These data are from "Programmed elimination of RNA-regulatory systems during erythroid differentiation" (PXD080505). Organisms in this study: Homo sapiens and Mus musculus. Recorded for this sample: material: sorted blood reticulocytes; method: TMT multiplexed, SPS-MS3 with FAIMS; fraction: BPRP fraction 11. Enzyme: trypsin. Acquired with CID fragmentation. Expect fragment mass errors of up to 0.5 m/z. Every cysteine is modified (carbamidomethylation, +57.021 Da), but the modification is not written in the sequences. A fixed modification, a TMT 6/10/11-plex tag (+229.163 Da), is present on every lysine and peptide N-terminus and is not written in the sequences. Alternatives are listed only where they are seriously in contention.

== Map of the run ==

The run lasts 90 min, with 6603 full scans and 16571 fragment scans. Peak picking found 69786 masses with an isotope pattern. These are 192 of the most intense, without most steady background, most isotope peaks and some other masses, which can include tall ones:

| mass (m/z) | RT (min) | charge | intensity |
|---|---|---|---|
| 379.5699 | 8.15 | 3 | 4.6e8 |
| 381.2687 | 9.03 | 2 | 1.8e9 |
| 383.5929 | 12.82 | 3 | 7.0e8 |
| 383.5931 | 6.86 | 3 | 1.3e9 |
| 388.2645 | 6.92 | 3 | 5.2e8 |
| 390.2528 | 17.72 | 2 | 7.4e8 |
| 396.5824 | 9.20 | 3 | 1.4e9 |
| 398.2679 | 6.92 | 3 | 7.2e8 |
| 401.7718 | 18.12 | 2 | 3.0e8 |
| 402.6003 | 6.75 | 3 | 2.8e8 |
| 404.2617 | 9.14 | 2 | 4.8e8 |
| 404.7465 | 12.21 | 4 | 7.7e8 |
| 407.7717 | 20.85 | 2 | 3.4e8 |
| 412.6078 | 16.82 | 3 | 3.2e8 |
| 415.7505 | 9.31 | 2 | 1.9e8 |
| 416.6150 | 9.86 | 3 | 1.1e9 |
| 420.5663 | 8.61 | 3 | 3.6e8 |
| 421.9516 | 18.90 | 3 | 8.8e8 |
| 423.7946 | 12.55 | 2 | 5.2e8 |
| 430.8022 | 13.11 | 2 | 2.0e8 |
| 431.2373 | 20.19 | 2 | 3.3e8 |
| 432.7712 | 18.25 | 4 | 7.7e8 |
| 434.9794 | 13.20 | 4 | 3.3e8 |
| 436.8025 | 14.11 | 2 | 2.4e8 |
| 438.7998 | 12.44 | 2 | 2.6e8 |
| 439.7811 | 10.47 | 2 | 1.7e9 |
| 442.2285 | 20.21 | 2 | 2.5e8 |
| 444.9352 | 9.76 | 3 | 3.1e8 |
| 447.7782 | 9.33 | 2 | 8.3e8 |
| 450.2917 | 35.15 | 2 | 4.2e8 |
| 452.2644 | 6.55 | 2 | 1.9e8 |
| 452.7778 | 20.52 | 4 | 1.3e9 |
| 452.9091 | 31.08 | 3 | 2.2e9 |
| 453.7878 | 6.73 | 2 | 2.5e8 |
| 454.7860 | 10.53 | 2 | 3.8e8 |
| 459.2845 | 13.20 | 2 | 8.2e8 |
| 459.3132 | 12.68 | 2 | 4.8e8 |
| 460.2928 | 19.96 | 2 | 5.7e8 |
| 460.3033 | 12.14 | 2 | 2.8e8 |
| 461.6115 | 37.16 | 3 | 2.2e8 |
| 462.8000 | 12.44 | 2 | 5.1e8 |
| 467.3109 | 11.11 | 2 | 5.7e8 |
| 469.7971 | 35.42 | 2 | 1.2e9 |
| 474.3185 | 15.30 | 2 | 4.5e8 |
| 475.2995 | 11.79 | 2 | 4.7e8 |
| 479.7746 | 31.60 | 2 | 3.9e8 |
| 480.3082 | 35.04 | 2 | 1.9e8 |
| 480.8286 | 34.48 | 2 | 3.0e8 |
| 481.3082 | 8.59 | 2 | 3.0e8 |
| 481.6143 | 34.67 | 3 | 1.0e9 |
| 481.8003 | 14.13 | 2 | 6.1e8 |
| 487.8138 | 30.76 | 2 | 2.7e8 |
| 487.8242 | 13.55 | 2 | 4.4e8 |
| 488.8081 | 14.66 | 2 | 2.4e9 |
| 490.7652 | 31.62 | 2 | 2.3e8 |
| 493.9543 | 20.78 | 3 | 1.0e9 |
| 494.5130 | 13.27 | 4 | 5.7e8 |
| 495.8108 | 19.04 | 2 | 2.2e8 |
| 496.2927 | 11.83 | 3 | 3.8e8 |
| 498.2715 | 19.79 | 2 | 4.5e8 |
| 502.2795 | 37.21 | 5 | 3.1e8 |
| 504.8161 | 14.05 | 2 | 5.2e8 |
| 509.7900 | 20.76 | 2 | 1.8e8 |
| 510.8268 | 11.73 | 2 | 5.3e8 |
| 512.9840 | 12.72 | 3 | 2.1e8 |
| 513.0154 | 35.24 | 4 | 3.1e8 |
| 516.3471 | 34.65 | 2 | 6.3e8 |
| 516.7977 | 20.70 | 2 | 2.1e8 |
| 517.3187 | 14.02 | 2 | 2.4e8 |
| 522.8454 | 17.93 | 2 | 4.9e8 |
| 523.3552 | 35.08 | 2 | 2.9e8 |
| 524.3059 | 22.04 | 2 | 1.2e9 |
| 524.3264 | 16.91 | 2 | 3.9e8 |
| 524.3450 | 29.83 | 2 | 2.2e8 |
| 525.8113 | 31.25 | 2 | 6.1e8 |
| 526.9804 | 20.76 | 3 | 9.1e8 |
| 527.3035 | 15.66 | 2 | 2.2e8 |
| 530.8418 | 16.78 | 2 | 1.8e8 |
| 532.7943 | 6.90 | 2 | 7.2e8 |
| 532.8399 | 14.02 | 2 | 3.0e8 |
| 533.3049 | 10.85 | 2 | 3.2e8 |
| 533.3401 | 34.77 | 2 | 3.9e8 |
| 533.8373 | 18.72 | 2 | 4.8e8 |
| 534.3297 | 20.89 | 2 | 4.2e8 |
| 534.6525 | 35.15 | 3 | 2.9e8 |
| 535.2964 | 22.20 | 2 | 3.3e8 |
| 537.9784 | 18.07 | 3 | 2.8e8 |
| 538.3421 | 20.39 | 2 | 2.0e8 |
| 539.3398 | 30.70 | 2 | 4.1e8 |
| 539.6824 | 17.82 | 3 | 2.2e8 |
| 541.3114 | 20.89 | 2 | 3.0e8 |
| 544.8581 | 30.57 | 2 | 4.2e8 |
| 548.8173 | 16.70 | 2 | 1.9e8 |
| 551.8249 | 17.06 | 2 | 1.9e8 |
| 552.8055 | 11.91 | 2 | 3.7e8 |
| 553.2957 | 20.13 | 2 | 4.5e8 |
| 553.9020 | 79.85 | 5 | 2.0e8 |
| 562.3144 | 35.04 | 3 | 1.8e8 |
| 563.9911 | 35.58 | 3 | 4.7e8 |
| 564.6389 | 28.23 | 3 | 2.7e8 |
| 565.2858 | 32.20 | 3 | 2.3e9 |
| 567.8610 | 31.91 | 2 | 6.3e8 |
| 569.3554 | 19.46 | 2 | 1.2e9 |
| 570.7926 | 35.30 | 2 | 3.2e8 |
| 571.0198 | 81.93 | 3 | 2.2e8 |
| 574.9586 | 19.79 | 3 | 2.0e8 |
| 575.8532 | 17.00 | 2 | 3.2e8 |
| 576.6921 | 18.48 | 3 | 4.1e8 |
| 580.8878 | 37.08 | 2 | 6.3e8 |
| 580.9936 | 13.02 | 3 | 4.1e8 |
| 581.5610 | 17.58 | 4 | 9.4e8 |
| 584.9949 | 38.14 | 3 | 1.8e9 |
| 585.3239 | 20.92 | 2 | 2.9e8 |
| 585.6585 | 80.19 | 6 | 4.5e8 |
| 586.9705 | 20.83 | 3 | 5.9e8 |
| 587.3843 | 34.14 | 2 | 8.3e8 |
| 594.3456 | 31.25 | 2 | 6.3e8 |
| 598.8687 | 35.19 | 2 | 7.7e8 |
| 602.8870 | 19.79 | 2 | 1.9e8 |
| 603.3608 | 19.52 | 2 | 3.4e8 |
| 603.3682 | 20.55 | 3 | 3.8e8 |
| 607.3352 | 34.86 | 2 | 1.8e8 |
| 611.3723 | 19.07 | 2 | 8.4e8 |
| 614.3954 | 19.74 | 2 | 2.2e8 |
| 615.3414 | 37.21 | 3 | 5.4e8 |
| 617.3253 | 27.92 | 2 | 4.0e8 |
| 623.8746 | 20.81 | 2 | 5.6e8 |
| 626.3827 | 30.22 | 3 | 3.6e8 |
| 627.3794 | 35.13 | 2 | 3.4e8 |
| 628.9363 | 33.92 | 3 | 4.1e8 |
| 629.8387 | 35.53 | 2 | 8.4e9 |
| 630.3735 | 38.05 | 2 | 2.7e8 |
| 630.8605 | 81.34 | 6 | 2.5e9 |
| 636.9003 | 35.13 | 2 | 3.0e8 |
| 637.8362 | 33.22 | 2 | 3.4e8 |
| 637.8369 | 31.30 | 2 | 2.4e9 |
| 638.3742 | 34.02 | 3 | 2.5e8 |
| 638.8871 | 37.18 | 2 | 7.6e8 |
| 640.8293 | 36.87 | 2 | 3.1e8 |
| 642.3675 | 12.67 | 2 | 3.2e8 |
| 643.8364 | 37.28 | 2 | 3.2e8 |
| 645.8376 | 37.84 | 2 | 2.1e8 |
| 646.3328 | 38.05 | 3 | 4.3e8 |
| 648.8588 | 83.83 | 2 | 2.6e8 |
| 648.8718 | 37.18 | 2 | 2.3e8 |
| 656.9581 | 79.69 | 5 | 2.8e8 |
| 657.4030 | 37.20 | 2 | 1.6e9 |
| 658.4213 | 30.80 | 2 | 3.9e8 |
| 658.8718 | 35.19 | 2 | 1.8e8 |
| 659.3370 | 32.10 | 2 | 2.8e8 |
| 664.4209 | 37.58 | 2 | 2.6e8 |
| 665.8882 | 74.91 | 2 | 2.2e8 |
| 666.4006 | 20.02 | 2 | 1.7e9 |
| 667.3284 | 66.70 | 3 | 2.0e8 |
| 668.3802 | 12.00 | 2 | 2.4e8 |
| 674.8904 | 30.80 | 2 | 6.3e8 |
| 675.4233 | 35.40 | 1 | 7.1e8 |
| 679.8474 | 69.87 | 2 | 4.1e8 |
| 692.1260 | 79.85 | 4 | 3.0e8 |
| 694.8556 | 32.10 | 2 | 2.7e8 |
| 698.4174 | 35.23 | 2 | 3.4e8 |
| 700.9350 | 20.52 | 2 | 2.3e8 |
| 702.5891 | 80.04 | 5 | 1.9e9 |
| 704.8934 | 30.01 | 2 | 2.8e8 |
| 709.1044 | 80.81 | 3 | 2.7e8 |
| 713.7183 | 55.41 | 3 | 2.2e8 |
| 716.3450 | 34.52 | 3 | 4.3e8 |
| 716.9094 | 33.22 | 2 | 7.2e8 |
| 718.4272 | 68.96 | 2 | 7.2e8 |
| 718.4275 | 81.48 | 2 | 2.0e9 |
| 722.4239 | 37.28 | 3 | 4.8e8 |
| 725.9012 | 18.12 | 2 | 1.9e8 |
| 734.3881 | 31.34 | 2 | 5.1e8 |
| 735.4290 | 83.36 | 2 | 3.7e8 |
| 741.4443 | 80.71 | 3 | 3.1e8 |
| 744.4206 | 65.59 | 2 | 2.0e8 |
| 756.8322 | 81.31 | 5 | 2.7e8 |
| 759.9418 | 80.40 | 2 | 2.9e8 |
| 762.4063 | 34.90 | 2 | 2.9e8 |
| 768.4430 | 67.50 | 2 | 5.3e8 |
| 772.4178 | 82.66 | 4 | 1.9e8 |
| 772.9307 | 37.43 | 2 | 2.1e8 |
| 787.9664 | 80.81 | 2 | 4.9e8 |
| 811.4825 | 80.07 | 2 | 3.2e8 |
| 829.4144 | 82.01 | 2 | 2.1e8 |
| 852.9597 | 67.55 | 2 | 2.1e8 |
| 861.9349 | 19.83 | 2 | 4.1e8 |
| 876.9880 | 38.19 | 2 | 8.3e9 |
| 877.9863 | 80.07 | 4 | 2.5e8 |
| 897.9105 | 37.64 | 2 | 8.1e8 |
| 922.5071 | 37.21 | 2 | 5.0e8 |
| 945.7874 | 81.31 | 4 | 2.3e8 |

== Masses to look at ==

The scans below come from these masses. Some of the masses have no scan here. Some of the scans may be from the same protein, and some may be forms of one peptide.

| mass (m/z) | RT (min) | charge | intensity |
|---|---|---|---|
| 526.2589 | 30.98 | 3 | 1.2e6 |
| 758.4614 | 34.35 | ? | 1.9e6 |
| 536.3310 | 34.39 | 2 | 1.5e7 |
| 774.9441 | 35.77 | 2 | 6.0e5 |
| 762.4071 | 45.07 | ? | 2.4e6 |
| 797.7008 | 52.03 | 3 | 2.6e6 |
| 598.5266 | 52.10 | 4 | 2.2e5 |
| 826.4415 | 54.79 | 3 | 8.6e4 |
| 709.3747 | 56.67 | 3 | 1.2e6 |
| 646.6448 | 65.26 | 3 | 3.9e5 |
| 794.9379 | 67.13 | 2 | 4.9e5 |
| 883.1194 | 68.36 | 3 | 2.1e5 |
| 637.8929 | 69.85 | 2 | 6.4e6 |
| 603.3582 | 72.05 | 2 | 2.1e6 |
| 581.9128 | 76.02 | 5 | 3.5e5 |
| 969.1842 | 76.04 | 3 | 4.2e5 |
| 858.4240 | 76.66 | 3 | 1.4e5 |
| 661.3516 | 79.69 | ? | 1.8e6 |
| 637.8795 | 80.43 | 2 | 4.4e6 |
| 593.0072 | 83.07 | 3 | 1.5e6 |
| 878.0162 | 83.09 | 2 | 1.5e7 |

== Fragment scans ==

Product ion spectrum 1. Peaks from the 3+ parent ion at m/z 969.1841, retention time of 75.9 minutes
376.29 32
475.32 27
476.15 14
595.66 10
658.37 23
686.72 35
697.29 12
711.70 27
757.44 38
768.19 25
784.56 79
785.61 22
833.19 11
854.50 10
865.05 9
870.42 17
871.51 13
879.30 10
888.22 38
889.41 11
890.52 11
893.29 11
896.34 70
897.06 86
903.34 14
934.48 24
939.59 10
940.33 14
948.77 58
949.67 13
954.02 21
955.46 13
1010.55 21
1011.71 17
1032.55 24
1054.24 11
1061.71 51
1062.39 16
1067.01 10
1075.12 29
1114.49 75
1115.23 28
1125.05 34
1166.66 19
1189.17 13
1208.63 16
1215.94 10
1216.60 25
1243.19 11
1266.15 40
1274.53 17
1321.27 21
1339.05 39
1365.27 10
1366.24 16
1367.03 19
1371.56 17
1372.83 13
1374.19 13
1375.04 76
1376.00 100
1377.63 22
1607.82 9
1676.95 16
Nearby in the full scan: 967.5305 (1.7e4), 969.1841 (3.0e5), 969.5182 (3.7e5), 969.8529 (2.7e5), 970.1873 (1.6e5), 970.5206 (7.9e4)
Peaks accounted for: 376.29 -> y_1+, 475.32 -> y_2+, 658.37 -> b_5+, 686.72 -> b_11++, 757.44 -> b_6+, 768.19 -> y_11++, 784.56 -> y_5+, 785.61 -> y_5+ isotope, 870.42 -> b_7+, 896.34 -> y_13++, 954.02 -> y_14++, 1032.55 -> y_7+, 1061.71 -> b_17++, 1075.12 -> y_16++, 1114.49 -> b_9+, 1125.05 -> y_17++, 1166.66 -> b_19++, 1371.56 -> b_11+
Putative peptide: GGSVQVLEDQELTCQPEPLVVK with a sodium ion in place of a proton (+21.982 Da); the site is not settled, 90%
From: Methanethiol oxidase (Selenbp1, P17563) (or a close relative)

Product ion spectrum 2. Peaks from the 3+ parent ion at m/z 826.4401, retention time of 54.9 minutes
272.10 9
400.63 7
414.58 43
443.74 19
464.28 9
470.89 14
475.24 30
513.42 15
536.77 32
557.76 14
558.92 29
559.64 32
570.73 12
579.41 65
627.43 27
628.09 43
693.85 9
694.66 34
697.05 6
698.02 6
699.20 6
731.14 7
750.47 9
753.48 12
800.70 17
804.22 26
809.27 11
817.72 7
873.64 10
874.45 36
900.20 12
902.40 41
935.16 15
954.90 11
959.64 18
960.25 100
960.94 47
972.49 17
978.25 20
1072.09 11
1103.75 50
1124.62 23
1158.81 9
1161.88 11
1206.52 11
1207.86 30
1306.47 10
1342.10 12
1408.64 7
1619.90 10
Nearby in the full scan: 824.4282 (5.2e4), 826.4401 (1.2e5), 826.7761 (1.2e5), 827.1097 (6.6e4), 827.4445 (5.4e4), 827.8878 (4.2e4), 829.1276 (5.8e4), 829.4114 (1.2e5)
Peaks accounted for: 272.10 -> y_2+, 400.63 -> y_8-H2O++, 414.58 -> b_4++, 443.74 -> b_5++, 536.77 -> b_7++, 693.85 -> b_10++, 694.66 -> y_13-H2O++, 731.14 -> y_7+, 750.47 -> b_11++, 753.48 -> y_14++, 874.45 -> b_13++, 902.40 -> b_14++, 960.25 -> b_15++, 972.49 -> b_6+, 978.25 -> y_9+, 1103.75 -> b_18++, 1158.81 -> b_8+, 1206.52 -> y_11+
Putative peptide: KAGLGSVSLDLCSGDTGEPR, 99%
From: eEF1A lysine and N-terminal methyltransferase (Mettl13, Q91YR5)

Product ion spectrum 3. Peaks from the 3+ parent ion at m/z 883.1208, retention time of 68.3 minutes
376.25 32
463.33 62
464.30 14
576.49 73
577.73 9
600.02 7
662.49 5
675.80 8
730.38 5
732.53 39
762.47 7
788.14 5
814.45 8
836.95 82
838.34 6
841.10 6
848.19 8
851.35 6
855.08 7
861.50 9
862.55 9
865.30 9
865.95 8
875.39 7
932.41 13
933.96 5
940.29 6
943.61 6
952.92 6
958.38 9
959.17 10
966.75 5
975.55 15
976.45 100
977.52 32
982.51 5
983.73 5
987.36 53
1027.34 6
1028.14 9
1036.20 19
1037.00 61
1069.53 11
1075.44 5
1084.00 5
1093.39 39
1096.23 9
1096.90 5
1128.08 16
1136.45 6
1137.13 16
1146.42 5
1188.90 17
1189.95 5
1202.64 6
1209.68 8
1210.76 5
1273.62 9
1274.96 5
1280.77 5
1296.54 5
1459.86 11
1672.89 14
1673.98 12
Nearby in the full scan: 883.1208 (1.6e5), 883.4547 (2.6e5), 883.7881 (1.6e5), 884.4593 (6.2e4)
Peaks accounted for: 376.25 -> y_1+, 463.33 -> y_2+, 464.30 -> y_2+ isotope, 576.49 -> y_3+, 675.80 -> y_4+, 730.38 -> b_10++, 732.53 -> y_5+, 762.47 -> b_4+, 788.14 -> y_12++, 875.39 -> b_5+, 943.61 -> y_15++, 958.38 -> b_14++ or b_6-H2O+, 975.55 -> y_7+, 976.45 -> b_6+, 977.52 -> b_6+ isotope, 987.36 -> b_15++, 1084.00 -> b_17-H2O++, 1093.39 -> b_17++, 1188.90 -> y_9+, 1189.95 -> y_9+ isotope, 1202.64 -> b_8+, 1273.62 -> b_9+, 1459.86 -> b_10+, 1672.89 -> b_12+, 1673.98 -> b_12+ isotope
Putative peptide: EDQCLTPEAWNVDQGVISK, 99%
From: Striatin (Strn, O55106)

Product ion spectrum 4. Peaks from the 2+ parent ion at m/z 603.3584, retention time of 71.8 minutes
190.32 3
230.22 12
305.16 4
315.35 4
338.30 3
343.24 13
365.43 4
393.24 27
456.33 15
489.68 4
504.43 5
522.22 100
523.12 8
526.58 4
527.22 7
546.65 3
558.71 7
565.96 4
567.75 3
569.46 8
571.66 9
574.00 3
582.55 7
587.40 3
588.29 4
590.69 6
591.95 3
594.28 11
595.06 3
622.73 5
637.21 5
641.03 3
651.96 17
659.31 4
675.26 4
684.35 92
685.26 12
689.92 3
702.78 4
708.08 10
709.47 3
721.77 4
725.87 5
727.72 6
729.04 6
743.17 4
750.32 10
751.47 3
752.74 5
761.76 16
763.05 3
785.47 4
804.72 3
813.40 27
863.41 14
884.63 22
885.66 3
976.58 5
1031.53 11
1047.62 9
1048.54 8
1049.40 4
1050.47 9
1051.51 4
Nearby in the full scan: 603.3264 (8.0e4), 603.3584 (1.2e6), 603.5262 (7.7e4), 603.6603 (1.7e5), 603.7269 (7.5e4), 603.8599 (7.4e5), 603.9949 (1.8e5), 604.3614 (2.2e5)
Peaks accounted for: 305.16 -> y_2-NH3+, 315.35 -> a_1+, 343.24 -> b_1+, 393.24 -> y_3+, 456.33 -> b_2+, 522.22 -> y_4+, 523.12 -> y_4+ isotope, 569.46 -> b_3+, 594.28 -> prec-H2O++, 637.21 -> y_5+, 684.35 -> b_4+, 685.26 -> b_4+ isotope, 750.32 -> y_6+, 751.47 -> y_6+ isotope, 785.47 -> a_5+, 813.40 -> b_5+, 863.41 -> y_7+, 884.63 -> b_6+, 885.66 -> b_6+ isotope, 1031.53 -> b_7+
Putative peptide: LILDEAFR, 99%
From: Kelch-like protein 25 (Klhl25, Q8R2P1)

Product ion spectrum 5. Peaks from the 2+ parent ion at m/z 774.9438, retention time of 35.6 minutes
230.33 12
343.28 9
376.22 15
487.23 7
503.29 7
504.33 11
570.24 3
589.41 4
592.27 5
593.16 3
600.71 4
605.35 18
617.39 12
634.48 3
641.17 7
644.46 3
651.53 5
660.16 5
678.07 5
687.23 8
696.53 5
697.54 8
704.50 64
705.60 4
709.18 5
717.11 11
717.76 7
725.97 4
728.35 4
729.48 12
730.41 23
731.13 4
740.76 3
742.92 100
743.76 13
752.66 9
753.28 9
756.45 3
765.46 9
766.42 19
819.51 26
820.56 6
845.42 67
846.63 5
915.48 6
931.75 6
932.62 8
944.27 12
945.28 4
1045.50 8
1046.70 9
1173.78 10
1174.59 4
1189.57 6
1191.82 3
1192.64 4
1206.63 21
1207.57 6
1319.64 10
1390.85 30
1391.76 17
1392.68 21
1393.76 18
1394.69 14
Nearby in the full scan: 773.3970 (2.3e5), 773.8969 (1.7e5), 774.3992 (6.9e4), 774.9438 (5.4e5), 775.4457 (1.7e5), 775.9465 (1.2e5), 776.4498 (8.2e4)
Peaks accounted for: 343.28 -> b_1+, 376.22 -> y_1+, 487.23 -> y_2-NH3+, 503.29 -> b_2+, 504.33 -> y_2+, 589.41 -> a_3+, 605.35 -> y_3+, 617.39 -> b_3+, 704.50 -> y_4+, 705.60 -> y_4+ isotope, 730.41 -> b_4+, 819.51 -> y_5+, 820.56 -> y_5+ isotope, 845.42 -> b_5+, 915.48 -> y_6-NH3+, 932.62 -> y_6+, 1045.50 -> b_7+, 1046.70 -> y_7+, 1189.57 -> y_8-NH3+, 1206.63 -> y_8+, 1207.57 -> y_8+ isotope
Putative peptide: LCNIDVTQK, 99%
From: V-type proton ATPase 116 kDa subunit a 1 (Atp6v0a1, Q9Z1G4)

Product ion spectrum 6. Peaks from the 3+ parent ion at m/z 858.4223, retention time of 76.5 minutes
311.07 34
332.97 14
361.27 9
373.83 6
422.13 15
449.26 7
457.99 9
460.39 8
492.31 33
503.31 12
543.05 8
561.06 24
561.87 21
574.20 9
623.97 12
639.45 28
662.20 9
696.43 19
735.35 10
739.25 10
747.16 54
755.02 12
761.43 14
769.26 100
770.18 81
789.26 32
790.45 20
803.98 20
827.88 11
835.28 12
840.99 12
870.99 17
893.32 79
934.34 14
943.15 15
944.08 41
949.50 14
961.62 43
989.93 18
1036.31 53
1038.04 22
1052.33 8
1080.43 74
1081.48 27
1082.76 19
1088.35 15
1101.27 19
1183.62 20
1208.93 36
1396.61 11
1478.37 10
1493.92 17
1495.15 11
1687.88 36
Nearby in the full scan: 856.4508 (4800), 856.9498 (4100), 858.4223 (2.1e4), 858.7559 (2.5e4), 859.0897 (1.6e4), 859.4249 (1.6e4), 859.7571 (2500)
Peaks accounted for: 332.97 -> a_1+, 361.27 -> b_1+, 373.83 -> y_3+, 503.31 -> y_4+, 543.05 -> b_3-H2O+, 561.06 -> b_3+, 735.35 -> y_6+, 747.16 -> y_13++, 769.26 -> b_12++, 789.26 -> b_5+, 790.45 -> b_5+ isotope, 803.98 -> b_13-H2O++, 835.28 -> y_15-H2O++, 893.32 -> y_16++, 943.15 -> b_7+, 949.50 -> y_8+ or y_17-H2O++, 961.62 -> b_16-H2O++, 1036.31 -> y_9+, 1052.33 -> a_8+, 1080.43 -> b_8+, 1081.48 -> b_8+ isotope, 1183.62 -> y_10+, 1396.61 -> y_12+, 1687.88 -> y_15+
Putative peptide: MSIPMPGHPVNFSDVTMEQAR, 99%
From: Ubiquitin-like modifier-activating enzyme ATG7 (Atg7, Q9D906)

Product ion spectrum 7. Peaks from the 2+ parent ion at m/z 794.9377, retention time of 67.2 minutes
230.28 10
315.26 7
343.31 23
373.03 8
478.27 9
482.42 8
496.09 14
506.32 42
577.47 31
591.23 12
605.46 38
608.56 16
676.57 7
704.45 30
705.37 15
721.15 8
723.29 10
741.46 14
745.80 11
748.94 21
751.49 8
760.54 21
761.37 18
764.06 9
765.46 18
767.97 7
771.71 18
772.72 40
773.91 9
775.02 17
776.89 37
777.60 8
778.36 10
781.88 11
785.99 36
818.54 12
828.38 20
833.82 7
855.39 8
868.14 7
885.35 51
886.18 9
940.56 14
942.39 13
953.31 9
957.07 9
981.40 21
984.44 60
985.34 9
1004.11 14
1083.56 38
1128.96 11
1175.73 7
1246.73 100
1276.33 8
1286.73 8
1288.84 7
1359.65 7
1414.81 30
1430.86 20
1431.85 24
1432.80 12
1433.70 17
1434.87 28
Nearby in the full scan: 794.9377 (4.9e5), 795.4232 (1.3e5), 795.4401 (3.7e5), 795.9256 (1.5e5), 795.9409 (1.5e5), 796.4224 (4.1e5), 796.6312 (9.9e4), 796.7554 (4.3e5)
Peaks accounted for: 315.26 -> a_1+, 343.31 -> b_1+, 478.27 -> a_2+, 506.32 -> b_2+, 577.47 -> a_3+, 591.23 -> y_5-NH3+, 605.46 -> b_3+, 608.56 -> y_5+, 676.57 -> a_4+, 704.45 -> b_4+, 705.37 -> b_4+ isotope, 785.99 -> prec-H2O++, 818.54 -> b_6+, 828.38 -> y_7+, 885.35 -> y_8+, 886.18 -> y_8+ isotope, 981.40 -> b_7+, 984.44 -> y_9+, 985.34 -> y_9+ isotope, 1083.56 -> y_10+, 1246.73 -> y_11+, 1286.73 -> b_10+, 1414.81 -> b_11+
Putative peptide: LYVVGGYFGTQR, 99%
From: Kelch-like protein 25 (Klhl25, Q8R2P1)

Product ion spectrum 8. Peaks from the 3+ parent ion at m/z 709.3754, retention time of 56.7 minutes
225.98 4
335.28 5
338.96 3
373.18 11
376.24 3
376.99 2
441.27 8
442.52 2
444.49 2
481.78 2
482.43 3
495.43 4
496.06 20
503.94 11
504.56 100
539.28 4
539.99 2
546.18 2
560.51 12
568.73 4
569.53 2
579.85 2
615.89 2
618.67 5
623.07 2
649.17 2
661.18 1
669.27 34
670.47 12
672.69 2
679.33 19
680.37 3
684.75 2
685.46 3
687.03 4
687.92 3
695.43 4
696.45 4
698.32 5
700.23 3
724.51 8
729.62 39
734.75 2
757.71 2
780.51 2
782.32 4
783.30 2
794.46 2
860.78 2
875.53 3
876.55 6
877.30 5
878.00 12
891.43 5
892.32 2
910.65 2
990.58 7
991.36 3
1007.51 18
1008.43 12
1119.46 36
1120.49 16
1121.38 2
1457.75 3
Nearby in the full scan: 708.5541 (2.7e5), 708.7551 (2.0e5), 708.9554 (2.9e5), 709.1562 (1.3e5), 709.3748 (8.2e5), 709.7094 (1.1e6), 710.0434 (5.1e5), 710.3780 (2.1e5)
Peaks accounted for: 335.28 -> y_6++, 373.18 -> y_3+, 495.43 -> y_9-H2O++, 496.06 -> b_7++ or y_9-NH3++, 504.56 -> y_9++, 560.51 -> b_8++ or y_10-NH3++, 568.73 -> y_10++, 669.27 -> y_6+, 670.47 -> y_6+ isotope, 679.33 -> b_4+, 680.37 -> b_4+ isotope, 724.51 -> y_13++, 729.62 -> b_11++, 782.32 -> y_7+, 783.30 -> y_7+ isotope, 891.43 -> b_6+, 892.32 -> b_6+ isotope, 990.58 -> b_7+, 1007.51 -> y_9+, 1008.43 -> y_9+ isotope, 1119.46 -> b_8+, 1120.49 -> b_8+ isotope, 1457.75 -> b_11+
Putative peptide: SQSFPDVEPQLPQAPTR, 99%
From: Tensin-1 (Tns1, E9Q0S6)

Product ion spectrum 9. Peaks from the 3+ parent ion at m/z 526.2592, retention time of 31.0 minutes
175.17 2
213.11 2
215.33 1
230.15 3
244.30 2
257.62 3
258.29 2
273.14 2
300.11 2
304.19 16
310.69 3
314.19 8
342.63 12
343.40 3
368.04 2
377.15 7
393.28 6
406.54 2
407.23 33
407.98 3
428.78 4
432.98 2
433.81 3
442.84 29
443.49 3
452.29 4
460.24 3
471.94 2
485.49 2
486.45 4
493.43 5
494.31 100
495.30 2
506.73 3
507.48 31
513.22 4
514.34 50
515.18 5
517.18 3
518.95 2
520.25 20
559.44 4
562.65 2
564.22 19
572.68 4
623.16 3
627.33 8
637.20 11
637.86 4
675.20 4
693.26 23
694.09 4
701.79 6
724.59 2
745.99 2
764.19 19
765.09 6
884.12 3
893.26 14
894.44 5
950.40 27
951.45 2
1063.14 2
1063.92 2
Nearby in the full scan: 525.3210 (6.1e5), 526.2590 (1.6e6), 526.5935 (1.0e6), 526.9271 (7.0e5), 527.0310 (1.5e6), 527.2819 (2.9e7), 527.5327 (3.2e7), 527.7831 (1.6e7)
Peaks accounted for: 175.17 -> y_1+, 257.62 -> b_2++, 304.19 -> y_2+, 314.19 -> b_3++, 342.63 -> b_4++, 377.15 -> b_1+, 407.23 -> b_5++, 442.84 -> b_6++, 507.48 -> b_7++, 514.34 -> b_2+, 515.18 -> b_2+ isotope, 520.25 -> prec-H2O+++, 564.22 -> y_4+, 572.68 -> b_8++, 627.33 -> b_3+, 637.20 -> b_9++, 693.26 -> y_5+, 694.09 -> y_5+ isotope, 701.79 -> b_10++, 764.19 -> y_6+, 765.09 -> y_6+ isotope, 893.26 -> y_7+, 894.44 -> y_7+ isotope, 950.40 -> y_8+, 951.45 -> y_8+ isotope
Putative peptide: FHLGEAEMEER, 99%
From: LanC-like protein 2 (Lancl2, Q9JJK2)

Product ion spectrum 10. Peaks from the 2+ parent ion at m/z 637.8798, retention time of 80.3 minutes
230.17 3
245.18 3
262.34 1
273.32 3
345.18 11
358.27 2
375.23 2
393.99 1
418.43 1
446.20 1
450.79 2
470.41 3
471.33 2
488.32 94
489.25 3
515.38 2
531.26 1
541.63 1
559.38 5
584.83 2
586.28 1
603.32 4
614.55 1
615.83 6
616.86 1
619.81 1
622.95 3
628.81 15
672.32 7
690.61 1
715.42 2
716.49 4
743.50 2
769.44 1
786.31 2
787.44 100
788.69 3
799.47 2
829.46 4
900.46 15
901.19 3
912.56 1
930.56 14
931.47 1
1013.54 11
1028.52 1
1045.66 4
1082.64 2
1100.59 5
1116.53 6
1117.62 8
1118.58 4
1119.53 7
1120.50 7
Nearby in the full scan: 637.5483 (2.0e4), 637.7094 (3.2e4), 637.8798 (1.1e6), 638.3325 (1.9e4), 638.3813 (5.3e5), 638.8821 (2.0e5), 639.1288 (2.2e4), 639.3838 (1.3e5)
Peaks accounted for: 345.18 -> b_1+, 358.27 -> y_3-NH3+, 375.23 -> y_3+, 470.41 -> y_4-H2O+, 488.32 -> y_4+, 489.25 -> y_4+ isotope, 559.38 -> b_3+, 603.32 -> y_5+, 628.81 -> prec-H2O++, 672.32 -> b_4+, 716.49 -> y_6+, 787.44 -> b_5+, 829.46 -> y_7+, 900.46 -> b_6+, 930.56 -> y_8+, 931.47 -> y_8+ isotope, 1013.54 -> b_7+, 1082.64 -> b_8-H2O+, 1100.59 -> b_8+
Putative peptide: DTLLDLISR, 99%
From: Kelch-like protein 25 (Klhl25, Q8R2P1)

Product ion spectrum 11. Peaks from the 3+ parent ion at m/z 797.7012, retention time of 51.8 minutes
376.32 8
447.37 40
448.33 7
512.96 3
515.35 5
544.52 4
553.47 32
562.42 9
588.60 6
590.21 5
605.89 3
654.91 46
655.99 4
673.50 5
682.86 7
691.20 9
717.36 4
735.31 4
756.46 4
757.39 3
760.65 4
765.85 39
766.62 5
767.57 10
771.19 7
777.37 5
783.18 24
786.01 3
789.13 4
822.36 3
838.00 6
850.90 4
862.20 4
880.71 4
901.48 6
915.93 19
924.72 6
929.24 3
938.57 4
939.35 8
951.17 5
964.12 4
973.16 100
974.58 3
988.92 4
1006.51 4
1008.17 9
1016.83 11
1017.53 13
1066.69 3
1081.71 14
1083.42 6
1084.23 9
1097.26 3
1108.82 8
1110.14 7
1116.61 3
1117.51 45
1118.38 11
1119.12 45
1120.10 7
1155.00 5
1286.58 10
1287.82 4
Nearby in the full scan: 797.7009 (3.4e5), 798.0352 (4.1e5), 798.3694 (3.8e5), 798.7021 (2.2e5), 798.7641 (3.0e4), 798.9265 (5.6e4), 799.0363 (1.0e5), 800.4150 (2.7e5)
Peaks accounted for: 376.32 -> y_1+, 447.37 -> y_2+, 448.33 -> y_2+ isotope, 515.35 -> b_3+, 562.42 -> y_3+, 654.91 -> b_10++, 673.50 -> y_4-H2O+, 682.86 -> y_10++, 691.20 -> y_4+, 717.36 -> b_5+, 756.46 -> y_11++, 822.36 -> y_5+, 838.00 -> y_12++, 850.90 -> b_13++, 973.16 -> b_15++, 1008.17 -> y_16-H2O++ or b_16++, 1016.83 -> y_16++, 1083.42 -> y_7+
Putative peptide: EGVTTYFSGDCTMEDAK and a sodium ion in place of a proton (+21.982 Da), position not fixed by the fragments, 90%
From: Dipeptidyl peptidase 3 (Dpp3, Q99KK7)

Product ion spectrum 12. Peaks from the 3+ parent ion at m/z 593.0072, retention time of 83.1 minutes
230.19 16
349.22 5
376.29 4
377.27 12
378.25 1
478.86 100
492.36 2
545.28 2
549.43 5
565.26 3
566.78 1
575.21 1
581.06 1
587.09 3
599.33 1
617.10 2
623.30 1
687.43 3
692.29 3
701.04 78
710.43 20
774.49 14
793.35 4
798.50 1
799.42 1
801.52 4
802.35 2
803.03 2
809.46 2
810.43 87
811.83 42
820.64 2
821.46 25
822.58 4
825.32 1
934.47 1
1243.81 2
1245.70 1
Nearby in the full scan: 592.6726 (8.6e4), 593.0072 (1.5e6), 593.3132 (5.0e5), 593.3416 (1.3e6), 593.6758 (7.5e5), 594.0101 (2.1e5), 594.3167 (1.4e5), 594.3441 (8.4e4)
Peaks accounted for: 349.22 -> a_1+, 376.29 -> y_1+, 377.27 -> b_1+, 378.25 -> b_1+ isotope, 478.86 -> b_6++, 587.09 -> prec-H2O+++, 617.10 -> y_8++, 701.04 -> y_10++, 821.46 -> y_5+, 822.58 -> y_5+ isotope
Putative peptide: FPAFELGFLQK with a sodium ion in place of a proton (+21.982 Da); the site is not settled, 90%
From: LanC-like protein 2 (Lancl2, Q9JJK2)

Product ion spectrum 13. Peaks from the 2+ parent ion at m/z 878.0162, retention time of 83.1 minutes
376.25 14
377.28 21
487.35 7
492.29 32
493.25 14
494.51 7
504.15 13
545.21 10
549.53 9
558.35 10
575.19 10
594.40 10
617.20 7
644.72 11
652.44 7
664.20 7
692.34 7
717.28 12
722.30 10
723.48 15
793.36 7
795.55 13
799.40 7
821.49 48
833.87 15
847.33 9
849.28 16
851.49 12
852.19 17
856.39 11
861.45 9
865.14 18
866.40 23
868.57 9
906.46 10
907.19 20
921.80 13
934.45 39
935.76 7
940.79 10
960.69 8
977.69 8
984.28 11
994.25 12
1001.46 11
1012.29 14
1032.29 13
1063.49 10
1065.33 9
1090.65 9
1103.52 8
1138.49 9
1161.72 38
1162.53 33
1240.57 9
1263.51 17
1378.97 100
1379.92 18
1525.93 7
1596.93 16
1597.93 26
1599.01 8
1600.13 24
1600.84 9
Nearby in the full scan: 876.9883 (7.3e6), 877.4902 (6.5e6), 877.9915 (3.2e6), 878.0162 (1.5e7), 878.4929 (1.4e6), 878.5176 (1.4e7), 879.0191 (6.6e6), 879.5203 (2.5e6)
Compared with scan 12, the neutral mass is about 21.98 Da lighter. Shared peaks include that scan's b_1+, y_1+ and y_5+.
Peaks accounted for: 376.25 -> y_1+, 377.28 -> b_1+, 487.35 -> y_2-NH3+, 504.15 -> y_2+, 545.21 -> b_3+, 617.20 -> y_3+, 664.20 -> a_4+, 692.34 -> b_4+, 793.36 -> a_5+, 821.49 -> y_5+, 934.45 -> y_6+ or b_6+, 1063.49 -> y_7+, 1138.49 -> b_8+, 1378.97 -> y_10+, 1379.92 -> y_10+ isotope
Putative peptide: FPAFELGFLQK, 99%
From: LanC-like protein 2 (Lancl2, Q9JJK2)

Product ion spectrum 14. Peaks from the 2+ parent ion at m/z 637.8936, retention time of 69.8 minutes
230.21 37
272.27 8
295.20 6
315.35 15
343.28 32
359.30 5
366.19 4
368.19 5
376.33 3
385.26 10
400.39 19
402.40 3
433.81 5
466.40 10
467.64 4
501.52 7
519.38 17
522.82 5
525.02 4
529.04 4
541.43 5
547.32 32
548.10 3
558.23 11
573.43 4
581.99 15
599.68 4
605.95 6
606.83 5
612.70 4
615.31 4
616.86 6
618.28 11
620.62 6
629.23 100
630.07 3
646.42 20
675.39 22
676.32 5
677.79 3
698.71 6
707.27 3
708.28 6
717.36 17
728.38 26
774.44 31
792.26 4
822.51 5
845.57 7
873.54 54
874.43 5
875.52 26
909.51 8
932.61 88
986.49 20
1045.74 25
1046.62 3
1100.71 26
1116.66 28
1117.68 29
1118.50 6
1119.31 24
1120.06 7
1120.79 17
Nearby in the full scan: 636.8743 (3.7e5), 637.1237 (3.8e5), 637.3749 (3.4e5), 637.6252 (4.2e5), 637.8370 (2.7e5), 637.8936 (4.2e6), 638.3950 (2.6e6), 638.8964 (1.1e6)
Peaks accounted for: 272.27 -> y_2-NH3+, 315.35 -> a_1+ or y_6++, 343.28 -> b_1+, 385.26 -> y_3-NH3+, 400.39 -> b_2+, 402.40 -> y_3+, 519.38 -> a_3+, 541.43 -> y_5-NH3+, 547.32 -> b_3+, 558.23 -> y_5+, 618.28 -> a_4+, 646.42 -> b_4+, 717.36 -> b_5+, 728.38 -> y_7+, 774.44 -> b_6+, 845.57 -> a_7+, 873.54 -> b_7+, 874.43 -> b_7+ isotope, 875.52 -> y_8+, 932.61 -> y_9+, 986.49 -> b_8+, 1100.71 -> b_9+
Putative peptide: LGFVAGVINR, 99%
From: V-type proton ATPase 116 kDa subunit a 1 (Atp6v0a1, Q9Z1G4)

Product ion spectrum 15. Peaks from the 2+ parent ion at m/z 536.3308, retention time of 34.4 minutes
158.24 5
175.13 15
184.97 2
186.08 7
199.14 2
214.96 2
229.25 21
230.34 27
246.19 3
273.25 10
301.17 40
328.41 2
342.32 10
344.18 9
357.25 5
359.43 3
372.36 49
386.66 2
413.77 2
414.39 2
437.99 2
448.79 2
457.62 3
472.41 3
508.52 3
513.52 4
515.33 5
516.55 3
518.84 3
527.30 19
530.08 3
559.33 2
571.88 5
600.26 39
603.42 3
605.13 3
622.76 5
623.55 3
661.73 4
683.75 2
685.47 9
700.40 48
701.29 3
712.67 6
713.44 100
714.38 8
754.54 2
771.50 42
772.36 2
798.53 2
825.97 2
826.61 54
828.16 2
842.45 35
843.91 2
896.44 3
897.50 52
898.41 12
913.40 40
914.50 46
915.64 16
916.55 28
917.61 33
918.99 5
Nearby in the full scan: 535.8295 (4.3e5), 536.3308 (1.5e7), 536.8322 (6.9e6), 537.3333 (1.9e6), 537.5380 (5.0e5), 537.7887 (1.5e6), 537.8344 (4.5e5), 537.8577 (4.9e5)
Peaks accounted for: 175.13 -> y_1+, 246.19 -> y_2+, 273.25 -> a_1+, 301.17 -> b_1+, 342.32 -> y_3-NH3+ or y_6-NH3++, 344.18 -> a_2+, 372.36 -> b_2+, 472.41 -> y_4+, 527.30 -> prec-H2O++, 600.26 -> b_4+, 603.42 -> y_5+, 685.47 -> a_5+, 700.40 -> y_6+, 701.29 -> y_6+ isotope, 713.44 -> b_5+, 714.38 -> b_5+ isotope, 771.50 -> y_7+, 772.36 -> y_7+ isotope, 826.61 -> b_6+, 897.50 -> b_7+, 898.41 -> b_7+ isotope
Putative peptide: AAPMLIAR, 99%
From: Kelch-like protein 25 (Klhl25, Q8R2P1)

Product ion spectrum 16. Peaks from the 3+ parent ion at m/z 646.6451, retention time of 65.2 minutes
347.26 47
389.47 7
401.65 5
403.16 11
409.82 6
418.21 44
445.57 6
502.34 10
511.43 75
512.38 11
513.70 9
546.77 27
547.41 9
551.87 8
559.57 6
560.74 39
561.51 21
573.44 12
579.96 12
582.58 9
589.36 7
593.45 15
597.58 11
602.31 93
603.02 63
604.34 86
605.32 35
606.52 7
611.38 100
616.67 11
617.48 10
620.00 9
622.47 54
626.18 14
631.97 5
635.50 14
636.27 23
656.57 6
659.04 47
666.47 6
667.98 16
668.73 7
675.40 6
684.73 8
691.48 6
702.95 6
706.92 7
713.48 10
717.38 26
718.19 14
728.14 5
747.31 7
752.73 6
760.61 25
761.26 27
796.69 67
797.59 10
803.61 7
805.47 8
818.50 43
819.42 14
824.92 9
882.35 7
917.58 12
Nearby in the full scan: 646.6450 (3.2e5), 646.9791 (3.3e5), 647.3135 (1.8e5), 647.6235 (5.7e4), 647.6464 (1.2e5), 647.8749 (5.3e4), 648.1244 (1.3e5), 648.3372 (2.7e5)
Peaks accounted for: 347.26 -> y_3+, 409.82 -> y_7++, 418.21 -> y_4+, 511.43 -> b_6++, 551.87 -> b_7-H2O++, 560.74 -> b_7++, 602.31 -> b_8-H2O++, 604.34 -> y_5+, 605.32 -> y_5+ isotope, 611.38 -> b_8++, 631.97 -> y_11-H2O++, 659.04 -> b_9-H2O++, 667.98 -> b_9++, 717.38 -> y_6+, 718.19 -> y_6+ isotope, 796.69 -> b_11++, 805.47 -> b_4+, 818.50 -> y_7+, 819.42 -> y_7+ isotope, 824.92 -> b_12++, 882.35 -> b_13++, 917.58 -> y_8+
Putative peptide: HCMFTDVTLWAGDR, 99%
From: Kelch-like protein 25 (Klhl25, Q8R2P1)

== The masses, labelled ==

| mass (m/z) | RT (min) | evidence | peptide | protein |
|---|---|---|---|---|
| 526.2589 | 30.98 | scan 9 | FHLGEAEMEER | Lancl2 |
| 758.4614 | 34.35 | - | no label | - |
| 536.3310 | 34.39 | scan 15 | AAPMLIAR | Klhl25 |
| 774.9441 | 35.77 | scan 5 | LCNIDVTQK | Atp6v0a1 |
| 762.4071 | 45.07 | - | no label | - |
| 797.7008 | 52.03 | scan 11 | EGVTTYFSGDCTMEDAK with a sodium ion in place of a proton (+21.982 Da); the site is not settled | Dpp3 |
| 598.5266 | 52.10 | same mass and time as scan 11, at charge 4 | EGVTTYFSGDCTMEDAK and a sodium ion in place of a proton (+21.982 Da), position not fixed by the fragments | Dpp3 |
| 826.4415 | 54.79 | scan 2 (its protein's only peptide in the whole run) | KAGLGSVSLDLCSGDTGEPR | Mettl13 (rests on one peptide) |
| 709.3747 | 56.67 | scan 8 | SQSFPDVEPQLPQAPTR | Tns1 |
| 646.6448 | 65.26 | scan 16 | HCMFTDVTLWAGDR | Klhl25 |
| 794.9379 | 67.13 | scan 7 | LYVVGGYFGTQR | Klhl25 |
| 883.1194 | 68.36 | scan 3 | EDQCLTPEAWNVDQGVISK | Strn |
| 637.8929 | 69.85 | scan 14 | LGFVAGVINR | Atp6v0a1 |
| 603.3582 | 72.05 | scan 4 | LILDEAFR | Klhl25 |
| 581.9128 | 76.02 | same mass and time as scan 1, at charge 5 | GGSVQVLEDQELTCQPEPLVVK with a sodium ion in place of a proton (+21.982 Da) (unlocalised) | Selenbp1 (or a close relative) |
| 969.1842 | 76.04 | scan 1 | GGSVQVLEDQELTCQPEPLVVK + a sodium ion in place of a proton (+21.982 Da) (site open) | Selenbp1 (or a close relative) |
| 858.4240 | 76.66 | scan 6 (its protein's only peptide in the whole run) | MSIPMPGHPVNFSDVTMEQAR | Atg7 (rests on one peptide) |
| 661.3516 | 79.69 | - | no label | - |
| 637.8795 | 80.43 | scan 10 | DTLLDLISR | Klhl25 |
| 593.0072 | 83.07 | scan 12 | FPAFELGFLQK and a sodium ion in place of a proton (+21.982 Da), position not fixed by the fragments | Lancl2 |
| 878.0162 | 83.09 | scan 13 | FPAFELGFLQK | Lancl2 |

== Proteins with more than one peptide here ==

- Scans 4, 7, 10, 15 and 16: 5 peptides of Kelch-like protein 25 (Klhl25, Q8R2P1). These scans cover residues 42-55, 191-199, 264-271, 371-378 and 540-551 of its 589 residues.
- Scans 5 and 14: 2 peptides of V-type proton ATPase 116 kDa subunit a 1 (Atp6v0a1, Q9Z1G4). These scans cover residues 175-184 and 316-324 of its 839 residues.
- Scans 9, 12 and 13: 2 peptides of LanC-like protein 2 (Lancl2, Q9JJK2). These scans cover residues 11-21 and 439-449 of its 450 residues.